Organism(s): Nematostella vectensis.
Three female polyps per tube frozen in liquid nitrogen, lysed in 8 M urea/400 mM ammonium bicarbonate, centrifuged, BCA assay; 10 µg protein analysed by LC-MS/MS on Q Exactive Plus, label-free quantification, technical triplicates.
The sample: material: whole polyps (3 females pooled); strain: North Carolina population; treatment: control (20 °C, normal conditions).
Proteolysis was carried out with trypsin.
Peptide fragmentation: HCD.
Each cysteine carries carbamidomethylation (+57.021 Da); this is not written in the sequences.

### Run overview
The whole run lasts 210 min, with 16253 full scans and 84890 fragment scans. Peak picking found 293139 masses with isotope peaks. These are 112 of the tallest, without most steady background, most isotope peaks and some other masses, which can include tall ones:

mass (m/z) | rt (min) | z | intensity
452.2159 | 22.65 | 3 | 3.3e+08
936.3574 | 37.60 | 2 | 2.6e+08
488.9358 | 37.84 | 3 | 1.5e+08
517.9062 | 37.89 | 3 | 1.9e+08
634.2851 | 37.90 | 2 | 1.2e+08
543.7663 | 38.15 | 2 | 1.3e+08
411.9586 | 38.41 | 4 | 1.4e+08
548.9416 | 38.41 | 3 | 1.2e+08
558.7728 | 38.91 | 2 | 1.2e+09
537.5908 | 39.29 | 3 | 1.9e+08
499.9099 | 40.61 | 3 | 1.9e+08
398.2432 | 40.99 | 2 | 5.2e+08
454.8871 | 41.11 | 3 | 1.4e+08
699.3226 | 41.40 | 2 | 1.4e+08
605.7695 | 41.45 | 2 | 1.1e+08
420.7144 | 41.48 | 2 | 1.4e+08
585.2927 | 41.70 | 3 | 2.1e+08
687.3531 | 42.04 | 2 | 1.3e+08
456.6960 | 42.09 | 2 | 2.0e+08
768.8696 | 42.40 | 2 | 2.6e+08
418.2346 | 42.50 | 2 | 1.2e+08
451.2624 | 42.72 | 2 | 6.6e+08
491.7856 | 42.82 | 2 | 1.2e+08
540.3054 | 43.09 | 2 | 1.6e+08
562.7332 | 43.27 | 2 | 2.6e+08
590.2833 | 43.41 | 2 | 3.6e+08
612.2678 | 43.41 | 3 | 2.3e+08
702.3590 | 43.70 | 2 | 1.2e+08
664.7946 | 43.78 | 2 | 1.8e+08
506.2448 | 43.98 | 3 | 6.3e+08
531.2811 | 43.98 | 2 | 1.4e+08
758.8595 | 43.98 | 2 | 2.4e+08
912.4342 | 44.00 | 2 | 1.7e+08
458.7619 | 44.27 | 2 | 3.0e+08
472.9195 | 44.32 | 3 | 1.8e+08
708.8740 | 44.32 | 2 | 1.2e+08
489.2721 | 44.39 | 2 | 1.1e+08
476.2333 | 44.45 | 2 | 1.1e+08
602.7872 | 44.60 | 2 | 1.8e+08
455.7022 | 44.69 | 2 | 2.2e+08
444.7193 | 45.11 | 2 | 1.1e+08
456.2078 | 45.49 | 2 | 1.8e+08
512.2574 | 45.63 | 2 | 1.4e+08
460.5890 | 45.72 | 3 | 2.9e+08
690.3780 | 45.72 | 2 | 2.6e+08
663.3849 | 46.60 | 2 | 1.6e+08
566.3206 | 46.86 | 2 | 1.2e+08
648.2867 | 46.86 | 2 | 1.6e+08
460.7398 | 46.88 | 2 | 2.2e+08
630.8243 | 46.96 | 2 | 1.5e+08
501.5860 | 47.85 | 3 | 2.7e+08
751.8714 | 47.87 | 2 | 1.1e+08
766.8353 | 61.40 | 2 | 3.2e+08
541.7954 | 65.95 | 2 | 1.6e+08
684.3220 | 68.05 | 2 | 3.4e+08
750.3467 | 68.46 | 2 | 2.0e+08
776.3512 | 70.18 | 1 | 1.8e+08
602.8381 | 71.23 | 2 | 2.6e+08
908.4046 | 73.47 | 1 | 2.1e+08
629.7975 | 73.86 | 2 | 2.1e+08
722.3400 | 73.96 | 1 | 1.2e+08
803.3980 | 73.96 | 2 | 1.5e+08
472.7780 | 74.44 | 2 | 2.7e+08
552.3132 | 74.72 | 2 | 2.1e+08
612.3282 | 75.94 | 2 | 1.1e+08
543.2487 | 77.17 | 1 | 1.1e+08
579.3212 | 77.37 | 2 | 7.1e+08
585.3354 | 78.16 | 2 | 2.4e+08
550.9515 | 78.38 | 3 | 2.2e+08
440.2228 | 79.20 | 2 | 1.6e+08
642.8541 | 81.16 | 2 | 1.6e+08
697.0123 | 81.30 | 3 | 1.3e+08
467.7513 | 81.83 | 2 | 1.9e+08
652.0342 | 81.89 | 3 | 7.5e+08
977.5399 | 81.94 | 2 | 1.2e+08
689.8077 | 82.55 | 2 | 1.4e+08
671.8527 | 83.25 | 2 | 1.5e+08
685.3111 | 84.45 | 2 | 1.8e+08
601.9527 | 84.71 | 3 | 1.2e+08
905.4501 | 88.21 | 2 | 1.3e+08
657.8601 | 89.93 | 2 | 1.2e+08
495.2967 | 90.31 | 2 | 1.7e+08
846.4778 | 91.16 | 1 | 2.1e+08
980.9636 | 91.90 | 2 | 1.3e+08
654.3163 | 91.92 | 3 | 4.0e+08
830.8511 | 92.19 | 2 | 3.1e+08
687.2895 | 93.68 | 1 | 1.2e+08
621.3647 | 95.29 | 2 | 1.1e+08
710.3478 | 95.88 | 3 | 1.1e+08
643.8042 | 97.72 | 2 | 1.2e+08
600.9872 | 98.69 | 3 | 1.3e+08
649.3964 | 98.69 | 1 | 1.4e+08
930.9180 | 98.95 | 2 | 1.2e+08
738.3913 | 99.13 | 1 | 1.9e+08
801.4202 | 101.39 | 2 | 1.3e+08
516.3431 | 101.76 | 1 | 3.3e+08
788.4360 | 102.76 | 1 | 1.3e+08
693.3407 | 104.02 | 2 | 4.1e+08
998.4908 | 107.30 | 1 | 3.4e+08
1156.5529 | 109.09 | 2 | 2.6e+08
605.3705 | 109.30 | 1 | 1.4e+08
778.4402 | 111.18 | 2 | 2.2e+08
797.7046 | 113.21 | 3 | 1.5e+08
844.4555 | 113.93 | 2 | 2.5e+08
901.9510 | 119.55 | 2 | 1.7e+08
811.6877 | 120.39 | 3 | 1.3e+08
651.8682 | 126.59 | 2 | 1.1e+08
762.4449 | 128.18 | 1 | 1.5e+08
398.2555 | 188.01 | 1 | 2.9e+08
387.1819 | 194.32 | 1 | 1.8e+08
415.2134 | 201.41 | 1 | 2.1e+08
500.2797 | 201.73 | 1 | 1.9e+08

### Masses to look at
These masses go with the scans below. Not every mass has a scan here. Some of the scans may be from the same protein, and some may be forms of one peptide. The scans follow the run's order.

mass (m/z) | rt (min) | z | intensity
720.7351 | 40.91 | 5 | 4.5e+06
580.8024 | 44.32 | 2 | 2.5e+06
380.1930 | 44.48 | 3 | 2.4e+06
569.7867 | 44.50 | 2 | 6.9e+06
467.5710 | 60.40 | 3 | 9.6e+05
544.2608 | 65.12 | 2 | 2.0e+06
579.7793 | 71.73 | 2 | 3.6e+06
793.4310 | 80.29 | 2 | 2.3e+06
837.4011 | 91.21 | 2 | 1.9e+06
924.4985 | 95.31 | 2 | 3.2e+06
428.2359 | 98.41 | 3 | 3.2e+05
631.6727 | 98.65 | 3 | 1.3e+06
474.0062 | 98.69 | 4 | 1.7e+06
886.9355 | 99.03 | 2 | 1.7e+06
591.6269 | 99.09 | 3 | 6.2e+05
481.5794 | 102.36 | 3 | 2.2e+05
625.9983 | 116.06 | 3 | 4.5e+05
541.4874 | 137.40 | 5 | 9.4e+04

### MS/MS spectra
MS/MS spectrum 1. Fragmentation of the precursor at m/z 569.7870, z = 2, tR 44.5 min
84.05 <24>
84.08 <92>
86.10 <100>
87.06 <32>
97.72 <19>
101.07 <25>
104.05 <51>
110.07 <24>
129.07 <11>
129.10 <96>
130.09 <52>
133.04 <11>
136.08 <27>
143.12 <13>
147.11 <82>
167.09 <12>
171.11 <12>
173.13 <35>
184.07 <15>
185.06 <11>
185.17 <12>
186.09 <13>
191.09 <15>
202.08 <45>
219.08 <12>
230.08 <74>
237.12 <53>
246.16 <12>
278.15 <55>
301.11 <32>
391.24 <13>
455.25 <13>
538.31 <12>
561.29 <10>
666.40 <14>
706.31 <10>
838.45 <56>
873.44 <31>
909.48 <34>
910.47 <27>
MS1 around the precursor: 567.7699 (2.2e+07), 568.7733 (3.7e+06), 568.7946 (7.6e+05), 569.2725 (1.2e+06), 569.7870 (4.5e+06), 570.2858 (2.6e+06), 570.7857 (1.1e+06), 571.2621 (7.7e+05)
Best match: NDAGDKFLMK
Chance of being right: 99%
Ion assignments:
86.10 → imm L/I
129.10 → y1-H2O
84.08 → imm K-NH3
147.11 → y1
230.08 → b2
838.45 → y7
278.15 → y2
130.09 → y1-NH3
104.05 → imm M
202.08 → a2
909.48 → y8
87.06 → a1
301.11 → b3
101.07 → AG-CO internal
666.40 → y5
455.25 → y8²⁺
391.24 → y3
538.31 → y4
129.07 → AG internal

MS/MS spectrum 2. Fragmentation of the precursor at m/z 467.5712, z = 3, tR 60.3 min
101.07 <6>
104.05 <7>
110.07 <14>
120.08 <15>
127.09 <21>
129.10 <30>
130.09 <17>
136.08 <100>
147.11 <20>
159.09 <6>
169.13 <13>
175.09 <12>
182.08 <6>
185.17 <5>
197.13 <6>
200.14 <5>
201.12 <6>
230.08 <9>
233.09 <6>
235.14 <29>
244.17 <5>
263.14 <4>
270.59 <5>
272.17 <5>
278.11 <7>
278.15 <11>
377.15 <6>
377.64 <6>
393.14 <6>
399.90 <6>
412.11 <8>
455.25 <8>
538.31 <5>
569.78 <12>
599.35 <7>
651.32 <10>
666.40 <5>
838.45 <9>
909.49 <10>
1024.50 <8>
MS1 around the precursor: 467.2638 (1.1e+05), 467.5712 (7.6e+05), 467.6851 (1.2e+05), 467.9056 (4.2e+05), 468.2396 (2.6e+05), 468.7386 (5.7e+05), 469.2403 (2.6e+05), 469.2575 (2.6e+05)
Relative to scan 1, the neutral mass is about 262.13 Da heavier. Recurring here: scan 1's y1, y2, y4, y5, y7, y8 and y8²⁺.
Best match: VYNDAGDKFLMK
Chance of being right: 99%
Ion assignments:
136.08 → imm Y
129.10 → y1-H2O
235.14 → a2
147.11 → y1
130.09 → y1-NH3
120.08 → imm F
569.78 → y10²⁺
278.15 → y2
909.49 → y8
651.32 → y11²⁺
838.45 → y7
230.08 → ND internal
1024.50 → y9
455.25 → y8²⁺
104.05 → imm M
278.11 → YN internal
393.14 → YND internal
666.40 → y5
538.31 → y4
263.14 → b2

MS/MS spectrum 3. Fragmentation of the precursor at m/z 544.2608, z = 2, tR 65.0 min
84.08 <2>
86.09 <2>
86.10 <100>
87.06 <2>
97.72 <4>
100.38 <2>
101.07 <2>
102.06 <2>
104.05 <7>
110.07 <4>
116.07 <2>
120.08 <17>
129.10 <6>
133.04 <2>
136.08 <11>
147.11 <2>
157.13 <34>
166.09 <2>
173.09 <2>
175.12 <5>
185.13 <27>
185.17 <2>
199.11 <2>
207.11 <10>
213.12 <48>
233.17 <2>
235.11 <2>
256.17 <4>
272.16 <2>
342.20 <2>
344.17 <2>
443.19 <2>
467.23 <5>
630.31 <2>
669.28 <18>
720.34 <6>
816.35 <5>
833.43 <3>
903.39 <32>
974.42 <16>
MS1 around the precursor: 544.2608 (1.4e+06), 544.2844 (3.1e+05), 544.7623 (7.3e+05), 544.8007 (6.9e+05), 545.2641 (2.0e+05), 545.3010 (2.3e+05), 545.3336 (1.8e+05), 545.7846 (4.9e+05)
Best match: IASFSDYER
Chance of being right: 99%
Ion assignments:
86.10 → imm L/I
157.13 → a2
903.39 → y7
185.13 → b2
669.28 → y5
120.08 → imm F
974.42 → y8
136.08 → imm Y
207.11 → SF-CO internal
816.35 → y6
467.23 → y3
175.12 → y1
272.16 → b3
102.06 → imm E
235.11 → SF internal
443.19 → y7-H2O²⁺

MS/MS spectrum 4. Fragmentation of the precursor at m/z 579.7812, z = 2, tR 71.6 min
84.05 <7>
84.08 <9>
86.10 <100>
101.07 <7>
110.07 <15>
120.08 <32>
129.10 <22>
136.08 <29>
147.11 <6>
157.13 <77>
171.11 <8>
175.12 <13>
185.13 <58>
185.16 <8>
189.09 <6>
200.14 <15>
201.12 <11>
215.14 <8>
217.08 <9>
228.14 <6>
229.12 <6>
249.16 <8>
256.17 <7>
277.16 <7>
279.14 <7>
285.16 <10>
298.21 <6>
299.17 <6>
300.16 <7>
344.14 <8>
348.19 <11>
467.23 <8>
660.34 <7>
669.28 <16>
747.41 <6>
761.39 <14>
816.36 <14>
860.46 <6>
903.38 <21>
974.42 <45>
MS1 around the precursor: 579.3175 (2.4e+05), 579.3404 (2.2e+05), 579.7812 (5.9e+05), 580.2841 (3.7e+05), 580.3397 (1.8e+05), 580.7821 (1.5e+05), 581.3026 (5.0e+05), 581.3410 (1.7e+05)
Relative to scan 3, this peptide measures about 71.04 Da heavier. Shared peaks include that scan's y1, y3, y5, y6, y7 and y8. Moved by the same mass: that scan's b2 to 256.17 (b3 here).
Best match: AIASFSDYER
Chance of being right: 99%
Ion assignments:
86.10 → imm L/I
157.13 → a2
185.13 → b2
974.42 → y8
120.08 → imm F
136.08 → imm Y
903.38 → y7
669.28 → y5
816.36 → y6
175.12 → y1
467.23 → y3
84.05 → imm E-H2O
256.17 → b3

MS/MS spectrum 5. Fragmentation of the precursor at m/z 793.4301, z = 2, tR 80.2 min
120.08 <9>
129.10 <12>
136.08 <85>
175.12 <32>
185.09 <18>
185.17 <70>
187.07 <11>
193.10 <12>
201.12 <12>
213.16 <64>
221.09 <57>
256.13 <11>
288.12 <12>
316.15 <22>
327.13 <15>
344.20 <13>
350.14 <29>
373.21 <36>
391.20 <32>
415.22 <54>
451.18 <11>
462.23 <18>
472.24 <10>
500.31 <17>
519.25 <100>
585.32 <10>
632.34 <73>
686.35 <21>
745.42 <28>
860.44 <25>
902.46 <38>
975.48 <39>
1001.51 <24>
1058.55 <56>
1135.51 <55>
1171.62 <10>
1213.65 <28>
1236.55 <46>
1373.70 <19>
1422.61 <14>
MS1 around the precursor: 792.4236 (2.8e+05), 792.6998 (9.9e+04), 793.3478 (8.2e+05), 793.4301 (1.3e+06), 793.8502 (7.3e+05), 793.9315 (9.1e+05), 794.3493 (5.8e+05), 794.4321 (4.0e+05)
Best match: VLSDIGVTDKANPSAV
Chance of being right: 90%
Ion assignments:
185.17 → a2
213.16 → b2
1058.55 → y11
415.22 → b4
902.46 → y9
373.21 → y4
1213.65 → b12
1001.51 → y10
316.15 → LSD internal
1373.70 → y14
256.13 → PSA internal
585.32 → b6
1171.62 → y12

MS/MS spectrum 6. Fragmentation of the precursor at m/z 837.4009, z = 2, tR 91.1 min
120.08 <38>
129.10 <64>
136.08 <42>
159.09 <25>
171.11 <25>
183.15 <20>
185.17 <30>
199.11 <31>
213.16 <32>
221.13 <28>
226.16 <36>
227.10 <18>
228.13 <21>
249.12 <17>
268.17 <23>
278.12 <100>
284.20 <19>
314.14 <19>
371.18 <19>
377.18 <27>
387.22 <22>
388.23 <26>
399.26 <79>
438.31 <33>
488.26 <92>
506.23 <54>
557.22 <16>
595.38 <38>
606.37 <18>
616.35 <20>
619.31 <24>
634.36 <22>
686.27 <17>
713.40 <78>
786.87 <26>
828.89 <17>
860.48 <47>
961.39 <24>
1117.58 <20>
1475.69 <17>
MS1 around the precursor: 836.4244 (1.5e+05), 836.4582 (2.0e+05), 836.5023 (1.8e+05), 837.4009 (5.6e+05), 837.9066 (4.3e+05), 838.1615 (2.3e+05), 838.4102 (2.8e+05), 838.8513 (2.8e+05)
Best match: TPDNEEQFPKPLCV
Chance of being right: 99%
Ion assignments:
278.12 → y2
488.26 → y4
713.40 → y6
860.48 → y7
120.08 → imm F
226.16 → PK internal
199.11 → b2
786.87 → y13²⁺
171.11 → a2
961.39 → b8
1117.58 → y9
616.35 → y5
314.14 → b3
371.18 → PLC internal
828.89 → precursor-NH3²⁺
1475.69 → y12
686.27 → b6
557.22 → b5

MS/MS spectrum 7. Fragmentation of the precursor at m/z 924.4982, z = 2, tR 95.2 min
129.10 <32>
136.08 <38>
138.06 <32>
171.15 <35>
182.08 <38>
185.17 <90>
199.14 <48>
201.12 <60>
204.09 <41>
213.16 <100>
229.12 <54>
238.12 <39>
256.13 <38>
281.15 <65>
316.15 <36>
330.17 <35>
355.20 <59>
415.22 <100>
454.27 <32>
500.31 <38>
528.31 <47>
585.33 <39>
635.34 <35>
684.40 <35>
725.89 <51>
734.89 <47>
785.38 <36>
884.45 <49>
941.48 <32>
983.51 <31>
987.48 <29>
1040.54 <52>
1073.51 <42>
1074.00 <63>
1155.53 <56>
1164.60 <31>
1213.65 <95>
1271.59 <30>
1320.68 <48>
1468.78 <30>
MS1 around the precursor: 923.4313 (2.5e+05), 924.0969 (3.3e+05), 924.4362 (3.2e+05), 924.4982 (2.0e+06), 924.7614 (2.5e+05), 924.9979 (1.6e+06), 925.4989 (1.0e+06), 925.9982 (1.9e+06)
Against scan 5, the neutral mass is about 262.14 Da heavier. Shared peaks include scan 5's b2, b4, b6 and b12. Moved by the same mass: that scan's y4 to 635.34 (y6 here), y9 to 1164.60 (y11 here), y11 to 1320.68 (y13 here).
Best match: VLSDIGVTDKANPSAVVY
Chance of being right: 99%
Ion assignments:
213.16 → b2
415.22 → b4
1213.65 → b12
185.17 → a2
281.15 → y2
201.12 → LS internal
355.20 → PSAV internal
229.12 → DI internal
725.89 → b15-H2O²⁺
1320.68 → y13
199.14 → VV internal
528.31 → b5
734.89 → b15²⁺
238.12 → PSA-H2O internal
585.33 → b6
182.08 → y1
500.31 → a5
256.13 → PSA internal
136.08 → imm Y
316.15 → LSD internal
635.34 → y6
171.15 → VV-CO internal
684.40 → b7
1164.60 → y11
1468.78 → b15

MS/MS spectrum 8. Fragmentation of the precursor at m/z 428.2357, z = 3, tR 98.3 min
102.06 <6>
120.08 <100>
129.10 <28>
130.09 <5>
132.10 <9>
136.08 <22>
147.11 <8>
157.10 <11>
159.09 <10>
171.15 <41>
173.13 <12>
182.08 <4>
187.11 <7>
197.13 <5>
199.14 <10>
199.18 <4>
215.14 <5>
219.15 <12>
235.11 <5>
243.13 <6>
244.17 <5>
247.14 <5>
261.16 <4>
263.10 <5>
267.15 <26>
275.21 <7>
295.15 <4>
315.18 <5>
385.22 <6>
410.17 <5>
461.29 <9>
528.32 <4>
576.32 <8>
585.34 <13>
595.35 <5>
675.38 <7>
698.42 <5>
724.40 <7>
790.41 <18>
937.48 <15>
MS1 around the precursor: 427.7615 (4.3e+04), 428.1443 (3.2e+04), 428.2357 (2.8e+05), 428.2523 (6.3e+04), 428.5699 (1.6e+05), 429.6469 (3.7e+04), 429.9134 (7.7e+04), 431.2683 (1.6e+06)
Best match: VVFFDVDWKK
Chance of being right: 99%
Ion assignments:
120.08 → imm F
171.15 → a2
129.10 → y1-H2O
267.15 → FF-CO internal
790.41 → y6
937.48 → y7
219.15 → VF-CO internal
199.14 → b2
159.09 → imm W
461.29 → y3
576.32 → y4
147.11 → y1
275.21 → y2
675.38 → y5
263.10 → FD internal
247.14 → VF internal
235.11 → FD-CO internal
410.17 → FFD internal
130.09 → y1-NH3
315.18 → WK internal
295.15 → FF internal

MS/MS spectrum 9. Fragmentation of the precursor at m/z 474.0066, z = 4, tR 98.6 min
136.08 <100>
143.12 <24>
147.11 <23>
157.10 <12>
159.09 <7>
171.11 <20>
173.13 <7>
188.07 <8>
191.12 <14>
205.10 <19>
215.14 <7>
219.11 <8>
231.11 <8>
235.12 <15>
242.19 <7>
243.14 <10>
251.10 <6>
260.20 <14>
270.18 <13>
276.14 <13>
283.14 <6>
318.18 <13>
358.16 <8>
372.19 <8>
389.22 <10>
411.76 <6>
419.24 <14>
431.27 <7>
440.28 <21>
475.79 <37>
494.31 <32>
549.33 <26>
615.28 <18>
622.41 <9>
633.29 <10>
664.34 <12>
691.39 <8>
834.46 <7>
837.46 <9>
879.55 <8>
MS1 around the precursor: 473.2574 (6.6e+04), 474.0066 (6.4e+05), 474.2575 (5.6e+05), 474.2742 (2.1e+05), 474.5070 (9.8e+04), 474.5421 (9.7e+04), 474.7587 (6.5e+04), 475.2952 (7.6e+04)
Best match: QFLEDYFAGSLKPHIK
Chance of being right: 99%
Ion assignments:
136.08 → imm Y
475.79 → y9²⁺
494.31 → y4
549.33 → y10²⁺
147.11 → y1
440.28 → y8²⁺
615.28 → b5-H2O
235.12 → PH internal
260.20 → y2
191.12 → FA-CO internal
276.14 → b2
633.29 → b5
243.14 → LE internal
389.22 → b3
622.41 → y5
879.55 → y8
219.11 → FA internal
372.19 → b3-NH3
358.16 → LED internal
242.19 → y2-H2O
431.27 → y8-H2O²⁺
215.14 → LE-CO internal
411.76 → y7²⁺

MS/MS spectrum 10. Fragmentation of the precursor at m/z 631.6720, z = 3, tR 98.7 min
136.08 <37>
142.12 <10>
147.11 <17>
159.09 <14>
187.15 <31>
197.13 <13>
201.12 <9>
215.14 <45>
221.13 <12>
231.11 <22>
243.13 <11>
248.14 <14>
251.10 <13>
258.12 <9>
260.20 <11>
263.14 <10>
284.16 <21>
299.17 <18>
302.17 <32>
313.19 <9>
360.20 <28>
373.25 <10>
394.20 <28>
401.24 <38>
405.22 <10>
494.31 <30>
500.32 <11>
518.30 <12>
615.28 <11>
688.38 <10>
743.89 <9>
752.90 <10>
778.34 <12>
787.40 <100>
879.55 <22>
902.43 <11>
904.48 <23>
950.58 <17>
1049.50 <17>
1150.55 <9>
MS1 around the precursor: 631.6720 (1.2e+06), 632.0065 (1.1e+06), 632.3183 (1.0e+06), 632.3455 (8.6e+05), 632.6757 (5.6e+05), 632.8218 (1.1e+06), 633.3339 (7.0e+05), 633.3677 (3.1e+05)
Same neutral mass as scan 9, in a different charge state and at about the same time. Recurring here: scan 9's y1, y2, y4 and y8.
Best match: QFLEDYFAGSLKPHIK
Chance of being right: 90%
Ion assignments:
136.08 → imm Y
494.31 → y4
879.55 → y8
950.58 → y9
147.11 → y1
248.14 → a2
778.34 → b6-H2O
615.28 → b5-H2O
260.20 → y2
752.90 → y13²⁺
688.38 → y12²⁺
743.89 → y13-H2O²⁺
258.12 → b2-H2O

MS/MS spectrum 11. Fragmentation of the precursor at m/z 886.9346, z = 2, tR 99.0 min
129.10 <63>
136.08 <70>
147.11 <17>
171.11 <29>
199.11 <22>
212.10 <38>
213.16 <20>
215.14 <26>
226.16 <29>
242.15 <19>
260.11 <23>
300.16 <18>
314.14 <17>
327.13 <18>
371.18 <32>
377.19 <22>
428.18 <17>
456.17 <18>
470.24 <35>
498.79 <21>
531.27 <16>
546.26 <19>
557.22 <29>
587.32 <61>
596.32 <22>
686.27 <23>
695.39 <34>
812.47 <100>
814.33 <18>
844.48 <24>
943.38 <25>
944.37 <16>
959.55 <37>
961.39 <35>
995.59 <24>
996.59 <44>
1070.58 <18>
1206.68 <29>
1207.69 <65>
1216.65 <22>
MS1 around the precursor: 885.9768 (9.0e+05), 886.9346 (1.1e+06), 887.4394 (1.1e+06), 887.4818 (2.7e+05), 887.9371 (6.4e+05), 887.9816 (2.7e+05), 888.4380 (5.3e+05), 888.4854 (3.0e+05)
Compared with scan 6, this peptide measures about 99.07 Da heavier. The peaks in common include that scan's b2, b3, b5, b6 and b8. Moved by the same mass: scan 6's y2 to 377.19 (y3 here), y4 to 587.32 (y5 here), y6 to 812.47 (y7 here), y7 to 959.55 (y8 here), y9 to 1216.65 (y10 here).
Best match: TPDNEEQFPKPLCVV
Chance of being right: 99%
Ion assignments:
812.47 → y7
587.32 → y5
959.55 → y8
470.24 → PLCV internal
961.39 → b8
695.39 → PKPLCV internal
371.18 → PLC internal
557.22 → b5
171.11 → a2
226.16 → PK internal
943.38 → b8-H2O
686.27 → b6
260.11 → CV internal
1216.65 → y10
596.32 → PKPLC internal
377.19 → y3
199.11 → b2
1070.58 → y9-NH3
456.17 → PDNE internal
327.13 → PDN internal
814.33 → b7
314.14 → b3
428.18 → b4
944.37 → b8-NH3

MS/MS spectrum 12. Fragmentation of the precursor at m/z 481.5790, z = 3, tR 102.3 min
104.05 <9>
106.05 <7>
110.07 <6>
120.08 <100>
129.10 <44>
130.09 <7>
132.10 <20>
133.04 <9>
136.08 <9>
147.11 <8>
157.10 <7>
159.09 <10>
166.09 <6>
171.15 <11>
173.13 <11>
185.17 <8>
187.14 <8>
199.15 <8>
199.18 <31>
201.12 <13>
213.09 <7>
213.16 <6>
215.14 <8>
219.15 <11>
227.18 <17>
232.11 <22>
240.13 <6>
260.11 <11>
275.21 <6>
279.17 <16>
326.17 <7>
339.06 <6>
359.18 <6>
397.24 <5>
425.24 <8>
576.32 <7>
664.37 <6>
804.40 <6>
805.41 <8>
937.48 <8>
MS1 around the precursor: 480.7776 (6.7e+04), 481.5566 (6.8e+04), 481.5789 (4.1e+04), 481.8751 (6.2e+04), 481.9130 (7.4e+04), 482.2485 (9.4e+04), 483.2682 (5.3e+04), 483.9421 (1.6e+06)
Compared with scan 8, this peptide measures about 160.03 Da heavier. Shared peaks include that scan's y1, y2, y4 and y7. Moved by the same mass: that scan's b2 to 359.18 (b3 here).
Best match: CVVFFDVDWKK
Chance of being right: 90%
Ion assignments:
120.08 → imm F
129.10 → y1-H2O
232.11 → a2
260.11 → b2
159.09 → imm W
133.04 → a1
937.48 → y7
147.11 → y1
576.32 → y4
130.09 → y1-NH3
359.18 → b3
275.21 → y2

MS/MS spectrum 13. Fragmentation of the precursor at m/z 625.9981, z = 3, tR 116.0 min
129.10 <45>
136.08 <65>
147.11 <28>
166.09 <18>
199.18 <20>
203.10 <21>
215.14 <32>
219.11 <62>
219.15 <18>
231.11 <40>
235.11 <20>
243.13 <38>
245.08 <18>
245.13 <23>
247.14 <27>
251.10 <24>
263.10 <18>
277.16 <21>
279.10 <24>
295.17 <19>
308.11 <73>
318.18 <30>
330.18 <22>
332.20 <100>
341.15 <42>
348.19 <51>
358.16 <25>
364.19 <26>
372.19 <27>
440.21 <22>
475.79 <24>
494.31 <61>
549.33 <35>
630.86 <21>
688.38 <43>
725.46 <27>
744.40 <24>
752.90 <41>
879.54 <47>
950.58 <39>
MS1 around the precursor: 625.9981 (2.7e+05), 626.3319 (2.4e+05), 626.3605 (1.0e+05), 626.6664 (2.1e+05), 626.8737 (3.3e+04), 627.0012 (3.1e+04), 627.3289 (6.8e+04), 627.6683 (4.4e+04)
Against scan 10, the neutral mass is about 17.02 Da lighter. Shared peaks include scan 10's y1, y4, y8, y9, y12²⁺ and y13²⁺.
Best match: (-17.03)-QFLEDYFAGSLKPHIK
Chance of being right: 99%
Ion assignments:
136.08 → imm Y
494.31 → y4
879.54 → y8
129.10 → y1-H2O
688.38 → y12²⁺
752.90 → y13²⁺
231.11 → a2
950.58 → y9
549.33 → y10²⁺
147.11 → y1
372.19 → b3
358.16 → LED internal
475.79 → y9²⁺
630.86 → y11²⁺

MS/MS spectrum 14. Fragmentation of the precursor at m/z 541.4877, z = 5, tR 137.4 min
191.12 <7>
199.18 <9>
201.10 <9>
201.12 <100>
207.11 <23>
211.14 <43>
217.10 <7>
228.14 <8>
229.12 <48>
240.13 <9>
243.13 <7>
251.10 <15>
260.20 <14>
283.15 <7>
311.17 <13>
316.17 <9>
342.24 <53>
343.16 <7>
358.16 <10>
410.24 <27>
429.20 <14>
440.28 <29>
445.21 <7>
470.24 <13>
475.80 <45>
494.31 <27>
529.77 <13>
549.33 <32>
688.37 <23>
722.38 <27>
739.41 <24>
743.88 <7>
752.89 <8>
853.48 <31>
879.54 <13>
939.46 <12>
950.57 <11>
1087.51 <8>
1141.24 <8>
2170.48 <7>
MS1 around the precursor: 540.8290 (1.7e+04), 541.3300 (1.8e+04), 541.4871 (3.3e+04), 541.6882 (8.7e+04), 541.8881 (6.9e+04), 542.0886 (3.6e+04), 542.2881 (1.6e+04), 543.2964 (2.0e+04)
Compared with scan 9, the neutral mass is about 810.40 Da heavier. Recurring here: scan 9's y2, y4, y8, y8²⁺, y9²⁺ and y10²⁺.
Best match: FSVDSFKQFLEDYFAGSLKPHIK
Chance of being right: 90%
Ion assignments:
475.80 → y9²⁺
549.33 → y10²⁺
440.28 → y8²⁺
494.31 → y4
207.11 → a2
688.37 → y12²⁺
260.20 → y2
879.54 → y8
470.24 → b8²⁺
939.46 → b8
950.57 → y9
316.17 → b3-H2O
752.89 → y13²⁺
743.88 → y13-H2O²⁺
217.10 → b2-H2O

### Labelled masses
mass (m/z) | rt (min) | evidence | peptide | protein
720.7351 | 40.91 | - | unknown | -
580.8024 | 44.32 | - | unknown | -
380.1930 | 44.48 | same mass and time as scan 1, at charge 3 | NDAGDKFLMK | Protein disulfide-isomerase (A7SXD7)
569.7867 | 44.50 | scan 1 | NDAGDKFLMK | Protein disulfide-isomerase (A7SXD7)
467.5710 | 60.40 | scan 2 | VYNDAGDKFLMK | Protein disulfide-isomerase (A7SXD7)
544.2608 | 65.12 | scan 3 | IASFSDYER | Protein disulfide-isomerase (A7SXD7)
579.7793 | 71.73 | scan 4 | AIASFSDYER | Protein disulfide-isomerase (A7SXD7)
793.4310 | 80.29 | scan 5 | VLSDIGVTDKANPSAV | Protein disulfide-isomerase (A7SXD7)
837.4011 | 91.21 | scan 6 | TPDNEEQFPKPLCV | Protein disulfide-isomerase (A7SXD7)
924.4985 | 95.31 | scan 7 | VLSDIGVTDKANPSAVVY | Protein disulfide-isomerase (A7SXD7)
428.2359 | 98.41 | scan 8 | VVFFDVDWKK | Protein disulfide-isomerase (A7SXD7)
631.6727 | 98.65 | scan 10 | QFLEDYFAGSLKPHIK | Protein disulfide-isomerase (A7SXD7)
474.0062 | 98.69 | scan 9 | QFLEDYFAGSLKPHIK | Protein disulfide-isomerase (A7SXD7)
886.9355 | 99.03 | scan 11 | TPDNEEQFPKPLCVV | Protein disulfide-isomerase (A7SXD7)
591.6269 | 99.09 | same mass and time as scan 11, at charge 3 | TPDNEEQFPKPLCVV | Protein disulfide-isomerase (A7SXD7)
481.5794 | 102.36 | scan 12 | CVVFFDVDWKK | Protein disulfide-isomerase (A7SXD7)
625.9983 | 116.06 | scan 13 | (-17.03)-QFLEDYFAGSLKPHIK | Protein disulfide-isomerase (A7SXD7)
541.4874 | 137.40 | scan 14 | FSVDSFKQFLEDYFAGSLKPHIK | Protein disulfide-isomerase (A7SXD7)

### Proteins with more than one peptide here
- Scans 1, 2, 3, 4, 5, 6, 7, 8, 9, 10, 11, 12, 13 and 14: 12 peptides of Protein disulfide-isomerase (NEMVEDRAFT_v1g218982, A7SXD7). These scans cover residues 240-262, 289-326 and 329-351 of its 487 residues.